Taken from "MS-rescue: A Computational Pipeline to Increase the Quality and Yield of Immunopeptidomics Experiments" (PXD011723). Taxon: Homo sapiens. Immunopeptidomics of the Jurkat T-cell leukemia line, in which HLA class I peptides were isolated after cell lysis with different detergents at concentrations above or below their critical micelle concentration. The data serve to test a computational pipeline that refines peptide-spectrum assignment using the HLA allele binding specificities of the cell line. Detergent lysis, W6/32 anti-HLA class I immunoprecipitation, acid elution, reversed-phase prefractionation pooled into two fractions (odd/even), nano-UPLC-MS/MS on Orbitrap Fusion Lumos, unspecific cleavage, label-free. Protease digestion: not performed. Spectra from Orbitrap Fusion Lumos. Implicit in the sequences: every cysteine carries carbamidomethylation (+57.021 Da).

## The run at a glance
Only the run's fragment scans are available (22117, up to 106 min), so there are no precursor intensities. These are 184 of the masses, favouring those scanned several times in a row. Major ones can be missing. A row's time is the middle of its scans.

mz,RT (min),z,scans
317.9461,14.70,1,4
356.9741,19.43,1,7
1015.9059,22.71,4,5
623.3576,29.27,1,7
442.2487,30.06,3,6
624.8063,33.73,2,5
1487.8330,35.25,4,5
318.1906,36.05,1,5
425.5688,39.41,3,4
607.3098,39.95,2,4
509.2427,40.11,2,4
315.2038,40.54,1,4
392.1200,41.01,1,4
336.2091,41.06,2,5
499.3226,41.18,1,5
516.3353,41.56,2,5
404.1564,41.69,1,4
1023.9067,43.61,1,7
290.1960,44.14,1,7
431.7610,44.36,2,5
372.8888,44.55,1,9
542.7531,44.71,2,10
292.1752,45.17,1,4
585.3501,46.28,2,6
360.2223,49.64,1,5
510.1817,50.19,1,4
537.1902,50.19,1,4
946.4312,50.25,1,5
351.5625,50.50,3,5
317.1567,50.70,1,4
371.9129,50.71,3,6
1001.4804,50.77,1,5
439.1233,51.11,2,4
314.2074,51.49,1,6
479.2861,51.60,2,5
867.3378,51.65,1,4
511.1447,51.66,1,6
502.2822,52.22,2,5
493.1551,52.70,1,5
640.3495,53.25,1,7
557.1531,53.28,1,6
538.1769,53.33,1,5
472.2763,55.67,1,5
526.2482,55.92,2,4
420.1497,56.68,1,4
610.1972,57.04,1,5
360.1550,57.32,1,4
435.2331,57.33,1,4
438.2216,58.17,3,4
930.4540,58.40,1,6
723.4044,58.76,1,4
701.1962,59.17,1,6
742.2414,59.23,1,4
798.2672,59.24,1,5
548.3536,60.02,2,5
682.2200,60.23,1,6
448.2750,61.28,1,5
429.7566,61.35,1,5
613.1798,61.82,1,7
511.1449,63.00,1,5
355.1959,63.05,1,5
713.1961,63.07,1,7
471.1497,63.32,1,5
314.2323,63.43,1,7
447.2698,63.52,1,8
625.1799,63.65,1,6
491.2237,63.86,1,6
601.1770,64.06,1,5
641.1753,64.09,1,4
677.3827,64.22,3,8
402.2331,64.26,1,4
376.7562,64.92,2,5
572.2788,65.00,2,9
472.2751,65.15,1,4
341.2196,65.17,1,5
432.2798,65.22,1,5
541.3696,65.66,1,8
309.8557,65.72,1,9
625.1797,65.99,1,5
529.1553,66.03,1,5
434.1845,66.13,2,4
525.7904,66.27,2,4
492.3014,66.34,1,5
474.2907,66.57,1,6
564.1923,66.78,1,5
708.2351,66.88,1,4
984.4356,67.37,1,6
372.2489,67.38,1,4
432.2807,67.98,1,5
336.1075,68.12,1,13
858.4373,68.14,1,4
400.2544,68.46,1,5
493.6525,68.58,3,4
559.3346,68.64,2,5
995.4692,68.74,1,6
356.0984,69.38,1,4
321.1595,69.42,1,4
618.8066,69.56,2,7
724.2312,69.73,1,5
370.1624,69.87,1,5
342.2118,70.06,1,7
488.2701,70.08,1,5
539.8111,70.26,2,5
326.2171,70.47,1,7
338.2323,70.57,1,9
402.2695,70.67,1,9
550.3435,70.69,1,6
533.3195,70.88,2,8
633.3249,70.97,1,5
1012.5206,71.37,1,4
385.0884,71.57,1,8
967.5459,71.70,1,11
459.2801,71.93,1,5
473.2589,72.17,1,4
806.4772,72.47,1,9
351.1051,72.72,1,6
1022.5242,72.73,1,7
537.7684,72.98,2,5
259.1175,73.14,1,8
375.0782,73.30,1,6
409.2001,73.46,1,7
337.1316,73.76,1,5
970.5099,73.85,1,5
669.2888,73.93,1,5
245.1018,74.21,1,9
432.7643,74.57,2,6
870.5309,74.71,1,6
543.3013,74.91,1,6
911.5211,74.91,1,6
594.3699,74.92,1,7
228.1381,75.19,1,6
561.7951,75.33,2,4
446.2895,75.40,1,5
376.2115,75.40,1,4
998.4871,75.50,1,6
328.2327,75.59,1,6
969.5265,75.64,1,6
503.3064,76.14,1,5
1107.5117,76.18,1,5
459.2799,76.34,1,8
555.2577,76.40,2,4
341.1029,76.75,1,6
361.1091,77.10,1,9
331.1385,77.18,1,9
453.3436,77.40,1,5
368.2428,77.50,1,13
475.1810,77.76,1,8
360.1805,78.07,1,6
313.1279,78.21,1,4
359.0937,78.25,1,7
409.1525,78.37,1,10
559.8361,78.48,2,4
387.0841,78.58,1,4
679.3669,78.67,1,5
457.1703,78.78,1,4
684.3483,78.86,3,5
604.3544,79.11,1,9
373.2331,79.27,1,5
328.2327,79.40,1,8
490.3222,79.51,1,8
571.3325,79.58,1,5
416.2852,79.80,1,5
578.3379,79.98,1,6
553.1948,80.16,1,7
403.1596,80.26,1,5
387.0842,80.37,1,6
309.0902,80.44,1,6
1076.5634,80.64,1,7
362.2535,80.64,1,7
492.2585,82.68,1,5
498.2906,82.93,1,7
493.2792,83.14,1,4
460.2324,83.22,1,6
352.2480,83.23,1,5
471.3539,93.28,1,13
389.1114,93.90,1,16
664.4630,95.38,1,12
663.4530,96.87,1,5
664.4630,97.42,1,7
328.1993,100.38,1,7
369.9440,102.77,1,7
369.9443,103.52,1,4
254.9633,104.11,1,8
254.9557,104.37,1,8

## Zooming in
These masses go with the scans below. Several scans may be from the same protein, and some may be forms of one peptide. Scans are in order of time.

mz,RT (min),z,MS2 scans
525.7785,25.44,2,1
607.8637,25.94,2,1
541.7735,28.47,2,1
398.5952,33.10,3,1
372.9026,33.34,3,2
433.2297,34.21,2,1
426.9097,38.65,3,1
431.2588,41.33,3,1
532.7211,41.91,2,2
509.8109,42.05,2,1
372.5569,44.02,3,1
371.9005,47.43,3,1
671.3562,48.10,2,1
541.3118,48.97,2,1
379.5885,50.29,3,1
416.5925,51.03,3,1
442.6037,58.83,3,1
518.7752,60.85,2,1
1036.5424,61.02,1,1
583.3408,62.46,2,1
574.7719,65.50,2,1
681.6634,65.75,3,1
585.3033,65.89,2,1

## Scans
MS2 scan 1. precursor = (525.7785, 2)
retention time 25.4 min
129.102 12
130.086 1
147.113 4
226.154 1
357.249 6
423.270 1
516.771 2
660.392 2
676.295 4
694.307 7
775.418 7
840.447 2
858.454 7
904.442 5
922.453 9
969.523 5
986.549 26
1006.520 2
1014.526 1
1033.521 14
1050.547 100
Peptide: KM[+15.9949]DTTTPLK (99%)
Annotation:
- 1050.55: precursor
- 129.10: y1-H2O
- 922.45: y8
- 775.42: y7
- 858.45: y8-CH4SO
- 694.31: b6
- 357.25: y3
- 904.44: b8
- 147.11: y1
- 676.30: b6-H2O
- 660.39: y6
- 840.45: b8-CH4SO
- 516.77: precursor-H2O++
- 130.09: y1-NH3

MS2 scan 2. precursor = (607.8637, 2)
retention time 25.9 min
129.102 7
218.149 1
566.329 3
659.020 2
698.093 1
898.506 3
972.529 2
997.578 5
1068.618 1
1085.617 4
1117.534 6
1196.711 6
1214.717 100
Peptide: AVRNISKEVAK (90%)
Annotation:
- 1214.72: precursor
- 129.10: y1-H2O
- 997.58: b9
- 898.51: b8
- 218.15: y2
- 1068.62: b10

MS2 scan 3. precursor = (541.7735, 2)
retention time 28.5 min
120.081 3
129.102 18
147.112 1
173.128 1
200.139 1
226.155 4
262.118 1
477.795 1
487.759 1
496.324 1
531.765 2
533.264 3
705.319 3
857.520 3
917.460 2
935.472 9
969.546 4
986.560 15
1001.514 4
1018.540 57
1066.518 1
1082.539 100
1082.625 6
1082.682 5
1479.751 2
Peptide: none found

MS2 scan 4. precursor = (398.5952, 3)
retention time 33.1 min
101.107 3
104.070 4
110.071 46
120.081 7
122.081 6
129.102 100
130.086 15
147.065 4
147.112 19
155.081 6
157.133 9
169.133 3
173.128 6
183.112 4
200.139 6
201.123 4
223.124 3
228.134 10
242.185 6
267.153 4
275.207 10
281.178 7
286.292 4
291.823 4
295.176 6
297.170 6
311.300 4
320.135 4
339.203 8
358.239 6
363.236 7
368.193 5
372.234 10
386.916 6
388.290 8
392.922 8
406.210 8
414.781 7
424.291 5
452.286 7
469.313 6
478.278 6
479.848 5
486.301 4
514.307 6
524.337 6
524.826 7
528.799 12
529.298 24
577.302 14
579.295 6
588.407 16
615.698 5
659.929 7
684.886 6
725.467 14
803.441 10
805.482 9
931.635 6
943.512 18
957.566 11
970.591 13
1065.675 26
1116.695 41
Peptide: KLNIHSIIKK (99%)
Annotation:
- 129.10: y1-H2O
- 110.07: imm(H)
- 1065.68: y9
- 147.11: y1
- 588.41: y5
- 130.09: y1-NH3
- 725.47: y6
- 275.21: y2
- 388.29: y3
- 339.20: b3-NH3
- 392.92: precursor-NH3+++
- 524.83: y9-NH3++
- 363.24: y6++
- 452.29: b4-NH3
- 469.31: b4
- 524.34: b9++
- 295.18: b5-NH3++
- 242.19: b2
- 478.28: LNIH internal
- 101.11: a1

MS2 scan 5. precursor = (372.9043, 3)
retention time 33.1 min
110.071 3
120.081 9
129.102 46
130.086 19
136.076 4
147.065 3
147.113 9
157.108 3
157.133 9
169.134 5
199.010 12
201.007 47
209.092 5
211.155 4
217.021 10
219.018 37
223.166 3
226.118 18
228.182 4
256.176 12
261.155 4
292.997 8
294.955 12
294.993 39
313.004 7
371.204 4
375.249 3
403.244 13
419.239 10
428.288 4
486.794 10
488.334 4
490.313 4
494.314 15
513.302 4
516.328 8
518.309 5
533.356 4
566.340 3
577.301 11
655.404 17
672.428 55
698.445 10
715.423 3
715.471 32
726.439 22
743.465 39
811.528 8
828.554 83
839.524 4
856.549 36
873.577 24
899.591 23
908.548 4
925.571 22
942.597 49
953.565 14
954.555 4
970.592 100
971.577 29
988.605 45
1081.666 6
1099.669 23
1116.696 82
Peptide: RVFLRAINK (99%)
Annotation:
- 970.59: b8
- 828.55: a7
- 1116.70: precursor
- 672.43: b5
- 942.60: a8
- 129.10: y1-H2O
- 743.47: b6
- 856.55: b7
- 715.47: a6
- 726.44: b6-NH3
- 130.09: y1-NH3
- 655.40: b5-NH3
- 953.57: b8-NH3
- 403.24: b3
- 256.18: b2
- 147.11: y1
- 120.08: b2-NH3++
- 516.33: b4
- 488.33: a4
- 228.18: a2
- 261.16: y2
- 839.52: b7-NH3
- 375.25: a3

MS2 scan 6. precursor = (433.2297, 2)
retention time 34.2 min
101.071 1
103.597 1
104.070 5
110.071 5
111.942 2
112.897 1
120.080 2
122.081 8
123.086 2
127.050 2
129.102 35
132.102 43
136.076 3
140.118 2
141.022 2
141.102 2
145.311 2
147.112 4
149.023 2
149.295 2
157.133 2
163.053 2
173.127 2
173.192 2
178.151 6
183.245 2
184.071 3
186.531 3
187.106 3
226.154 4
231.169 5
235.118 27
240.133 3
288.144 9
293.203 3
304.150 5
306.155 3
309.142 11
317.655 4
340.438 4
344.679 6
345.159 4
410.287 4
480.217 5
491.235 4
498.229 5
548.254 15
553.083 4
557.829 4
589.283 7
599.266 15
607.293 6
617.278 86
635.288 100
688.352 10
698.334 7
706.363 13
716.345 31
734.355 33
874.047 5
Peptide: HPAAGGGSVL (99%)
Annotation:
- 635.29: b8
- 617.28: b8-H2O
- 132.10: y1
- 734.36: b9
- 716.35: b9-H2O
- 235.12: b2
- 548.25: b7
- 706.36: a9
- 309.14: b8-H2O++
- 288.14: b3-H2O
- 607.29: a8
- 231.17: y2
- 110.07: imm(H)
- 491.24: b6
- 240.13: PAA internal
- 306.16: b3
- 187.11: SV internal

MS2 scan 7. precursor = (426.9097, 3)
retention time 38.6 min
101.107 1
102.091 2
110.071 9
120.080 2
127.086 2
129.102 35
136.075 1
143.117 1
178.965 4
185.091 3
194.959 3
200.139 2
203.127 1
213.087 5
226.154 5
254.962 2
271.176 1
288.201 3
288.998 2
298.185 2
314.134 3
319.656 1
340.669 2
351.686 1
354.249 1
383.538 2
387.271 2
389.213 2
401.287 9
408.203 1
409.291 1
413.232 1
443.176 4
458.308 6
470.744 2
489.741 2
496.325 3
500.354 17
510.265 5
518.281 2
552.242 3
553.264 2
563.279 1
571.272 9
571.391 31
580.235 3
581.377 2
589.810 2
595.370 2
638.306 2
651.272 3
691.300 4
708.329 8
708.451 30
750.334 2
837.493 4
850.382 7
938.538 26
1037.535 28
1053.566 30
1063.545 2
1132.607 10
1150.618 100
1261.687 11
Peptide: KPDTEHAVIRL (99%)
Annotation:
- 1150.62: y10
- 571.39: y5
- 708.45: y6
- 1053.57: y9
- 938.54: y8
- 500.35: y4
- 1132.61: y10-H2O
- 110.07: imm(H)
- 401.29: y3
- 571.27: b5
- 708.33: b6
- 213.09: PD internal
- 226.15: b2
- 837.49: y7
- 691.30: b6-NH3
- 443.18: PDTE internal
- 314.13: PDT internal
- 580.24: PDTEH internal
- 651.27: PDTEHA internal
- 185.09: PD-CO internal
- 288.20: y2
- 553.26: b5-H2O
- 518.28: y9-H2O++
- 271.18: y2-NH3
- 101.11: a1

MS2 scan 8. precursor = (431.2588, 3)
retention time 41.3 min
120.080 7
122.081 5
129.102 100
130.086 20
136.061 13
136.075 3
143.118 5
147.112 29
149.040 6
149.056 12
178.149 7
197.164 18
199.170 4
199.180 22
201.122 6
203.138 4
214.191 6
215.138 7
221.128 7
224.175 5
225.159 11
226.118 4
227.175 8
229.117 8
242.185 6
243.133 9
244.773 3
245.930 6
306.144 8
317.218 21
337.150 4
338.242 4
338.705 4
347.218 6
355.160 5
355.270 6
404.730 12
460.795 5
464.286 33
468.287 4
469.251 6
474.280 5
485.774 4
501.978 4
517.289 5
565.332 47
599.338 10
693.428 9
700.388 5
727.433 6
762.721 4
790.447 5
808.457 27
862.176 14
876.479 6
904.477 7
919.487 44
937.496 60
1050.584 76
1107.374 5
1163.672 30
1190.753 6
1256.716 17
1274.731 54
Peptide: KIIEDKTFGLK (99%)
Annotation:
- 129.10: y1-H2O
- 1050.58: y9
- 937.50: y8
- 565.33: y5
- 919.49: y8-H2O
- 464.29: y4
- 1163.67: y10
- 147.11: y1
- 808.46: y7
- 199.18: II-CO internal
- 317.22: y3
- 130.09: y1-NH3
- 404.73: y7++
- 225.16: b2-NH3
- 599.34: b5
- 243.13: IE internal
- 693.43: y6
- 306.14: TFG internal
- 227.18: II internal
- 120.08: imm(F)
- 215.14: IE-CO internal
- 347.22: y6++
- 727.43: b6
- 242.19: b2
- 355.27: b3
- 214.19: a2
- 469.25: y8++
- 790.45: y7-H2O
- 224.18: b2-H2O
- 338.24: b3-NH3
- 338.71: y6-NH3++

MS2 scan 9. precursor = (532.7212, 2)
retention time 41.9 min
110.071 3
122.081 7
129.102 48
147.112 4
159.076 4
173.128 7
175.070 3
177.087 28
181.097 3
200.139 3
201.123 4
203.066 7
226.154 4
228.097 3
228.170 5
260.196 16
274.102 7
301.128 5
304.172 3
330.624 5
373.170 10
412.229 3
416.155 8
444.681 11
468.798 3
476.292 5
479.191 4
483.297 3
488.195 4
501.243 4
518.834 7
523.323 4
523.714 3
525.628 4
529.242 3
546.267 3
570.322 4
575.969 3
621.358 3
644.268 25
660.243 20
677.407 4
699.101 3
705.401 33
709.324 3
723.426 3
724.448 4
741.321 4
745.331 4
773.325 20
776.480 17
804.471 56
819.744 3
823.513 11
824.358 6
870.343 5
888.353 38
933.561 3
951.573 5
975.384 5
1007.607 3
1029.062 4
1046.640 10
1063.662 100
Peptide: M[+15.9949]PHYDIDSA (98%)
Annotation:
- 888.35: b7
- 177.09: y2
- 660.24: b5
- 773.33: b6
- 444.68: b7++
- 416.16: HYD internal
- 274.10: y3-H2O
- 824.36: b7-CH4SO
- 870.34: b7-H2O
- 330.62: b5++
- 975.38: b8
- 745.33: a6
- 488.20: b8++
- 741.32: PHYDID internal
- 479.19: b8-H2O++
- 159.08: y2-H2O
- 523.71: precursor-H2O++
- 529.24: HYDI internal
- 709.32: b6-CH4SO
- 181.10: b2-CH4SO
- 110.07: imm(H)

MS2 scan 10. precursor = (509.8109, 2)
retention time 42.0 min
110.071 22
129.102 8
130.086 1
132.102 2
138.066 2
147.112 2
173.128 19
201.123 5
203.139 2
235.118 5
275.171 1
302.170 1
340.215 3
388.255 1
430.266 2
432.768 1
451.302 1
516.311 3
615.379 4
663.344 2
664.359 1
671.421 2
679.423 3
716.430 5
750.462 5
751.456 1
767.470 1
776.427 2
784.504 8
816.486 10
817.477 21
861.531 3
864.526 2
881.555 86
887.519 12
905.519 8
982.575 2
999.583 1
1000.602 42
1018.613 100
Peptide: HPIRVVNAL (98%)
Annotation:
- 1018.61: precursor
- 881.56: y8
- 110.07: imm(H)
- 887.52: b8
- 816.49: b7
- 784.50: y7
- 235.12: b2
- 679.42: PIRVVN internal
- 864.53: y8-NH3
- 132.10: y1
- 203.14: y2
- 671.42: y6
- 432.77: y8-NH3++
- 767.47: y7-NH3

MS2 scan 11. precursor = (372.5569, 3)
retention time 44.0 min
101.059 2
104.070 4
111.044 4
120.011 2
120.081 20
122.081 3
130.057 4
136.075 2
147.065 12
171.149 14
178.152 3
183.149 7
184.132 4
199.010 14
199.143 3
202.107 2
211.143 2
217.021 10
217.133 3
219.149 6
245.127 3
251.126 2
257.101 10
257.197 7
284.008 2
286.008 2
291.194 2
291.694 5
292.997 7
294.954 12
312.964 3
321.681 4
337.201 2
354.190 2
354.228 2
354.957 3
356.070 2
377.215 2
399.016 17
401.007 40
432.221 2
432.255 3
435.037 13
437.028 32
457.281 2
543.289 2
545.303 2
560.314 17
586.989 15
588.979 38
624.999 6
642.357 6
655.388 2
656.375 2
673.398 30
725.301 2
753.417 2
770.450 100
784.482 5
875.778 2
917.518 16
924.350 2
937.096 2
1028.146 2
Peptide: VVFPLQREK (99%)
Annotation:
- 770.45: y6
- 673.40: y5
- 120.08: imm(F)
- 560.31: y4
- 917.52: y7
- 171.15: a2
- 432.26: y3
- 199.14: b2
- 656.38: y5-NH3
- 753.42: y6-NH3
- 377.22: y6-NH3++
- 337.20: y5++
- 543.29: y4-NH3
- 655.39: y5-H2O
- 457.28: VFPL internal

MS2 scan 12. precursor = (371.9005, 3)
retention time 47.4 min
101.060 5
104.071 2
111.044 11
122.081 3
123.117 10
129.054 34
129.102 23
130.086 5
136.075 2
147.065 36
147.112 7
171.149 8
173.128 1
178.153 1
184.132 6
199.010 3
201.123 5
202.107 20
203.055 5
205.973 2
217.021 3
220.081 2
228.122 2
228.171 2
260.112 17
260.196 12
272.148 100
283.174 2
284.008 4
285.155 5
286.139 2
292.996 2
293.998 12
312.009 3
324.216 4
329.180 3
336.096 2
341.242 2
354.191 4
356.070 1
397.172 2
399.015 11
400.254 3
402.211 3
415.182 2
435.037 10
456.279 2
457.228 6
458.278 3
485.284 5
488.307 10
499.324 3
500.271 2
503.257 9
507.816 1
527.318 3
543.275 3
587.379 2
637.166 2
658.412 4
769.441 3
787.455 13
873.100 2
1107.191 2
Peptide: VVKEAVDILK (99%)
Annotation:
- 129.10: y1-H2O
- 787.46: y7
- 260.20: y2
- 488.31: y4
- 171.15: a2
- 147.11: y1
- 130.09: y1-NH3
- 658.41: y6
- 769.44: y7-H2O
- 499.32: a5
- 458.28: y8++
- 527.32: b5
- 456.28: b4
- 587.38: y5
- 507.82: y9++

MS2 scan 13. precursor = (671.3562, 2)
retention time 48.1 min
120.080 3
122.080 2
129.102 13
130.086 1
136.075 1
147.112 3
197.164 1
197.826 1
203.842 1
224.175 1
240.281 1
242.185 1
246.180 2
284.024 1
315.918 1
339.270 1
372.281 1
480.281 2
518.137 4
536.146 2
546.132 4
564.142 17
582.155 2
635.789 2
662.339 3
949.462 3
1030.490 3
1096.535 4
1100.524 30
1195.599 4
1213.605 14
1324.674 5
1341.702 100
Peptide: KLAEQYESFVK (99%)
Annotation:
- 1341.70: precursor
- 1100.52: y9
- 1213.61: y10
- 129.10: y1-H2O
- 1195.60: b10
- 1096.54: b9
- 147.11: y1
- 949.46: b8
- 120.08: imm(F)
- 662.34: precursor-H2O++
- 246.18: y2
- 480.28: y4
- 224.18: b2-H2O
- 242.19: b2
- 136.08: imm(Y)
- 130.09: y1-NH3

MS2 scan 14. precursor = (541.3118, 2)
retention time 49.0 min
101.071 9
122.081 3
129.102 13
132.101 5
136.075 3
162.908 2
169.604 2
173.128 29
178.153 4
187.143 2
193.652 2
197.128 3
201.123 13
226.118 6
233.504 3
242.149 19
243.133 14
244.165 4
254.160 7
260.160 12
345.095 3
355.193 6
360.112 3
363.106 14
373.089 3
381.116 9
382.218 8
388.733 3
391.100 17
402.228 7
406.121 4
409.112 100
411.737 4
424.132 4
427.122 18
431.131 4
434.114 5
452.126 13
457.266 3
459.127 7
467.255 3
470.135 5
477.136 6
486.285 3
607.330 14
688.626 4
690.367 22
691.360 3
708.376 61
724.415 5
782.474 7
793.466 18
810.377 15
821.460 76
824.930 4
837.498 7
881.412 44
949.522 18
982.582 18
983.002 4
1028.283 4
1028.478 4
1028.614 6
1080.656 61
Peptide: no confident match

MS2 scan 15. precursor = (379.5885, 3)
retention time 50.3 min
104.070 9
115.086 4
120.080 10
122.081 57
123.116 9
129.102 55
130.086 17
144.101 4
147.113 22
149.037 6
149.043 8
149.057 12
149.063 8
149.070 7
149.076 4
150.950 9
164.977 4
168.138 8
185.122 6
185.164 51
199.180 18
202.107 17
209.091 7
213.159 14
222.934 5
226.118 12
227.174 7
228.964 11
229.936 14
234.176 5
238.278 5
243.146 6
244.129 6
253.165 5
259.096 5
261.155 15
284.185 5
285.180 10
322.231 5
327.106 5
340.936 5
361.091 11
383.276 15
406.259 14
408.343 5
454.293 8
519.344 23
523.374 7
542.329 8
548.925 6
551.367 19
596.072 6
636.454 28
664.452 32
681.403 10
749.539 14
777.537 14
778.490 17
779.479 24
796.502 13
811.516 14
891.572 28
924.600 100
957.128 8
Peptide: not identified

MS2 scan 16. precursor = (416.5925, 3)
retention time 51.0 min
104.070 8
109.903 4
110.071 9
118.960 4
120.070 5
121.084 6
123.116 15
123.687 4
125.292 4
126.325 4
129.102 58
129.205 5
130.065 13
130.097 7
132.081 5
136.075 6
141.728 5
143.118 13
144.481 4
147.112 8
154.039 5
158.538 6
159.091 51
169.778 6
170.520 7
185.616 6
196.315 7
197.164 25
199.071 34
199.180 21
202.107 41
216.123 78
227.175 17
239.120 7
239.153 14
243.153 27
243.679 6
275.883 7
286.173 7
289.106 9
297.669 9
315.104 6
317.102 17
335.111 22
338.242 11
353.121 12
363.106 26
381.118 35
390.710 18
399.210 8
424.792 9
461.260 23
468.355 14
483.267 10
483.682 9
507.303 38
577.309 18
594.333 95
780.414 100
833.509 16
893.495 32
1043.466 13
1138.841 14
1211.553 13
Peptide: KILIWSGRFK (99%)
Annotation:
- 780.41: y6
- 594.33: y5
- 129.10: y1-H2O
- 159.09: imm(W)
- 507.30: y4
- 893.50: y7
- 390.71: y6++
- 577.31: y5-NH3
- 468.36: b4
- 338.24: b3-NH3
- 297.67: y5++
- 147.11: y1

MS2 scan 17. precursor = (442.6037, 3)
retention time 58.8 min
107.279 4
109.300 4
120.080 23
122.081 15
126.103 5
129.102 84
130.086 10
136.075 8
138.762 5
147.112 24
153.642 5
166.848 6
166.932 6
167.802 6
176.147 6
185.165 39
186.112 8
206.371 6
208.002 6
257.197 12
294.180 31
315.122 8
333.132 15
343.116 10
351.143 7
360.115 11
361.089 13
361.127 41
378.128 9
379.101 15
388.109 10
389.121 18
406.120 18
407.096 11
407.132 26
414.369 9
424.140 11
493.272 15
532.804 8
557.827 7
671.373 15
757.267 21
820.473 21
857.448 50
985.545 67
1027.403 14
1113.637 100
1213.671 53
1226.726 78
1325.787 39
Peptide: VLKKWYTIFK (99%)
Annotation:
- 1113.64: y8
- 129.10: y1-H2O
- 1226.73: y9
- 985.55: y7
- 857.45: y6
- 185.17: a2
- 1325.79: precursor
- 294.18: y2
- 147.11: y1
- 120.08: imm(F)
- 493.27: y7++
- 671.37: y5
- 257.20: KK internal
- 130.09: y1-NH3
- 136.08: imm(Y)

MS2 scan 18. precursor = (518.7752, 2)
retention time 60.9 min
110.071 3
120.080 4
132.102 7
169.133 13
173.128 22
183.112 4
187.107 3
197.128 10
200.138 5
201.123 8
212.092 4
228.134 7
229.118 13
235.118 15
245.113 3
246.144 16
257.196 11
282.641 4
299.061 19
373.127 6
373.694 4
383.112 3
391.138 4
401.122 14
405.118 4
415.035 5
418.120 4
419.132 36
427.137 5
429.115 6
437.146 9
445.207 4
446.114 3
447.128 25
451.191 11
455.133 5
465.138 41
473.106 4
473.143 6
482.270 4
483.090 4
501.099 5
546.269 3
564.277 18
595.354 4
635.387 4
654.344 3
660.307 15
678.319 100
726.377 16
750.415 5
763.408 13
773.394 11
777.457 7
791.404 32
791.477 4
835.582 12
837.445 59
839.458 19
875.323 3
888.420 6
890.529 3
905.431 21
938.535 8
Peptide: HPTDININL (99%)
Annotation:
- 678.32: b6
- 791.40: b7
- 564.28: b5
- 246.14: y2
- 660.31: b6-H2O
- 235.12: b2
- 229.12: y2-NH3
- 763.41: a7
- 451.19: b4
- 773.39: b7-H2O
- 228.13: y2-H2O
- 132.10: y1
- 888.42: b8-NH3
- 282.64: b5++
- 654.34: PTDINI internal
- 110.07: imm(H)
- 546.27: b5-H2O

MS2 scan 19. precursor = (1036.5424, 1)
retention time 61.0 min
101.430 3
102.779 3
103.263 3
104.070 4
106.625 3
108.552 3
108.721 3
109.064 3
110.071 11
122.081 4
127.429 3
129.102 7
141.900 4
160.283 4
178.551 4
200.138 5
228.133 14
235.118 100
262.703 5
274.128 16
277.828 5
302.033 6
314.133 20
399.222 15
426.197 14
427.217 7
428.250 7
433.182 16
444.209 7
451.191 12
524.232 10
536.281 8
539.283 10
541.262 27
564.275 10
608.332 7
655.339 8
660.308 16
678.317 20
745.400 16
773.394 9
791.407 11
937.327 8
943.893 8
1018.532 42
The same neutral mass as scan 18, at another charge and at about the same time. The peaks in common include scan 18's b2, b4, b5, b6 and b7.
Peptide: HPTDININL (99%)
Annotation:
- 235.12: b2
- 1018.53: precursor-H2O
- 541.26: PTDIN internal
- 678.32: b6
- 314.13: PTD internal
- 433.18: b4-H2O
- 660.31: b6-H2O
- 228.13: y2-H2O
- 451.19: b4
- 791.41: b7
- 110.07: imm(H)
- 564.28: b5
- 773.39: b7-H2O
- 536.28: a5
- 427.22: PTDI internal
- 444.21: TDIN internal

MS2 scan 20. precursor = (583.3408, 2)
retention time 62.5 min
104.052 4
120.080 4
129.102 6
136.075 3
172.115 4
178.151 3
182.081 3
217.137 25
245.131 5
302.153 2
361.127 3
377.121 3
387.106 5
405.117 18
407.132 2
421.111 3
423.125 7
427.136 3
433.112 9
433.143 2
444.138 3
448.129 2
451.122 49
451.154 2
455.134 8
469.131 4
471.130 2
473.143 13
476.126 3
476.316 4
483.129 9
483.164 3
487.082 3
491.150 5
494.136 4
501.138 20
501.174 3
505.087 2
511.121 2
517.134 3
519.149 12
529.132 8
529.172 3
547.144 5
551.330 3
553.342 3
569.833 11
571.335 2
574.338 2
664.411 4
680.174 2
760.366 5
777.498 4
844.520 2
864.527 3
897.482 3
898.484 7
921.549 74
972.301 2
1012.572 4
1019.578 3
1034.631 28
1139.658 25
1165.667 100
Peptide: MLGSLLRTFK (99%)
Annotation:
- 1165.67: precursor
- 921.55: y8
- 1034.63: y9
- 217.14: a2
- 129.10: y1-H2O
- 245.13: b2
- 664.41: y5
- 120.08: imm(F)
- 104.05: imm(M)
- 777.50: y6
- 1019.58: b9
- 864.53: y7
- 551.33: y4
- 302.15: b3
- 574.34: precursor-H2O++

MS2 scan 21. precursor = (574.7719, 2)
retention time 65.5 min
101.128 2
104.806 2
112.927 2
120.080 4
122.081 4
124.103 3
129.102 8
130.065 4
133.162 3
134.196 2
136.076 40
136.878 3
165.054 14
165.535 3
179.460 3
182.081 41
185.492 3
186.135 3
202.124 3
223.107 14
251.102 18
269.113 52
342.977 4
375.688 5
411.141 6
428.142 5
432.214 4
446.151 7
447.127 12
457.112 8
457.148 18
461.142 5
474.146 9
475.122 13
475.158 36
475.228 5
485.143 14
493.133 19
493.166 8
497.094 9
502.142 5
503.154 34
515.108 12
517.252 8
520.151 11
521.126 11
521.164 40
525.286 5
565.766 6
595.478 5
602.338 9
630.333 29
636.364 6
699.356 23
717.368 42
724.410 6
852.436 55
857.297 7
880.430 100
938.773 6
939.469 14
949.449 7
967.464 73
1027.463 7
Peptide: SRSWLSYSY (99%)
Annotation:
- 880.43: b7
- 967.46: b8
- 852.44: a7
- 269.11: y2
- 717.37: b6
- 182.08: y1
- 136.08: imm(Y)
- 630.33: b5
- 699.36: b6-H2O
- 251.10: y2-H2O
- 939.47: a8
- 602.34: a5
- 517.25: b4
- 949.45: b8-H2O
- 565.77: precursor-H2O++
- 475.23: b8-H2O++

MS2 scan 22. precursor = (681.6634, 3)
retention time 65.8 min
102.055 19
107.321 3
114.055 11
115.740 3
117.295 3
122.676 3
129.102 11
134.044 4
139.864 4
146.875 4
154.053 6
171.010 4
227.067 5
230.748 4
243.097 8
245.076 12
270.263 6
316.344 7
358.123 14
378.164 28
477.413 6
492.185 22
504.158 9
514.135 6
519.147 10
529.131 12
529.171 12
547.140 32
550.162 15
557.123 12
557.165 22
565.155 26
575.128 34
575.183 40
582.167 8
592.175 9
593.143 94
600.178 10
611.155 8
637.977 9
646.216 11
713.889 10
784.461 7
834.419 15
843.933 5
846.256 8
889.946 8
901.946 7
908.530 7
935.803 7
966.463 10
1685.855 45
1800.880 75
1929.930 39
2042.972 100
Peptide: [+42.0106]-AEDMETKIKNYKTAPFD (50%)
Annotation:
- 2042.97: precursor
- 1800.88: y15
- 1685.86: y14
- 1929.93: y16
- 378.16: y3
- 102.06: imm(E)
- 834.42: y14-H2O++
- 358.12: b3
- 114.06: b1
- 243.10: b2
- 134.04: y1

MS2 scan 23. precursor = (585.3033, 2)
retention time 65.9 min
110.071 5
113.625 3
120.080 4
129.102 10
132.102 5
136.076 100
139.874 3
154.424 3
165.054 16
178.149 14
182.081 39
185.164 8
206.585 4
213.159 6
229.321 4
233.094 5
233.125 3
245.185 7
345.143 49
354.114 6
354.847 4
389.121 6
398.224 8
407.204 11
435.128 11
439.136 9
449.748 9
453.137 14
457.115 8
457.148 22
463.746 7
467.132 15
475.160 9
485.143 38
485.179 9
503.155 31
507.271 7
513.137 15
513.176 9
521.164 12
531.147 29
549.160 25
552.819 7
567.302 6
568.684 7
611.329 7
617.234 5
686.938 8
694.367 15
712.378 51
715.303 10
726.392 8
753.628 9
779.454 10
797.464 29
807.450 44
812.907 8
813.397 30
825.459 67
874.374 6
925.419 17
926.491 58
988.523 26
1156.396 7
Peptide: VLFHNTIYY (99%)
Annotation:
- 136.08: imm(Y)
- 825.46: b7
- 712.38: b6
- 345.14: y2
- 807.45: b7-H2O
- 182.08: y1
- 797.46: a7
- 988.52: b8
- 694.37: b6-H2O
- 185.16: a2
- 611.33: b5
- 213.16: b2
- 110.07: imm(H)
- 120.08: imm(F)

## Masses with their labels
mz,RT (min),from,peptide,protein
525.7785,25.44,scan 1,KM[+15.9949]DTTTPLK,NELFA
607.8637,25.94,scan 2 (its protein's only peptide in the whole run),AVRNISKEVAK,ATP23 (rests on one peptide)
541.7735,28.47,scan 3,unassigned,-
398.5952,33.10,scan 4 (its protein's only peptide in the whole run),KLNIHSIIKK,DNMBP (rests on one peptide)
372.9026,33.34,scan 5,RVFLRAINK,DOCK2
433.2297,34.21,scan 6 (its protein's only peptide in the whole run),HPAAGGGSVL,RAD52 (rests on one peptide)
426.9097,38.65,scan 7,KPDTEHAVIRL,ADA
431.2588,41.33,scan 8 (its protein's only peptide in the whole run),KIIEDKTFGLK,ZC3H15 (rests on one peptide)
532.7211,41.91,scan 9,M[+15.9949]PHYDIDSA,PRC1
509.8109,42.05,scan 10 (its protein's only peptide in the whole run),HPIRVVNAL,ARMH3 (rests on one peptide)
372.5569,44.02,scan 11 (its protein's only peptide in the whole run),VVFPLQREK,POLQ (rests on one peptide)
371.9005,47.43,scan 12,VVKEAVDILK,ADA
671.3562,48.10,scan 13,KLAEQYESFVK,AKIRIN1
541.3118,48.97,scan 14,unassigned,-
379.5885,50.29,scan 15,unassigned,-
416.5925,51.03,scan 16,KILIWSGRFK,FAM162A
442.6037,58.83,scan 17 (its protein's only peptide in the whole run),VLKKWYTIFK,UBL5 (rests on one peptide)
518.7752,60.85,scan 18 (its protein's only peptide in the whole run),HPTDININL,HHIP (rests on one peptide)
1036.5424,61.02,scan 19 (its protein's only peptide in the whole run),HPTDININL,HHIP (rests on one peptide)
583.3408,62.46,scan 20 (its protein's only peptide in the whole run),MLGSLLRTFK,MRPS14 (rests on one peptide)
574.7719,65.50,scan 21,SRSWLSYSY,SF3B3
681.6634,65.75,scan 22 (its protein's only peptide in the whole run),[+42.0106]-AEDMETKIKNYKTAPFD (only a guess),"COX6B1, if the peptide is right (rests on one peptide)"
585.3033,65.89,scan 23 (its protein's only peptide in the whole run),VLFHNTIYY,ABCB7 (rests on one peptide)

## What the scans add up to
- Scans 7 and 12: 2 peptides of Adenosine deaminase (ADA, P00813). These scans cover residues 223-232 and 273-283 of its 363 residues.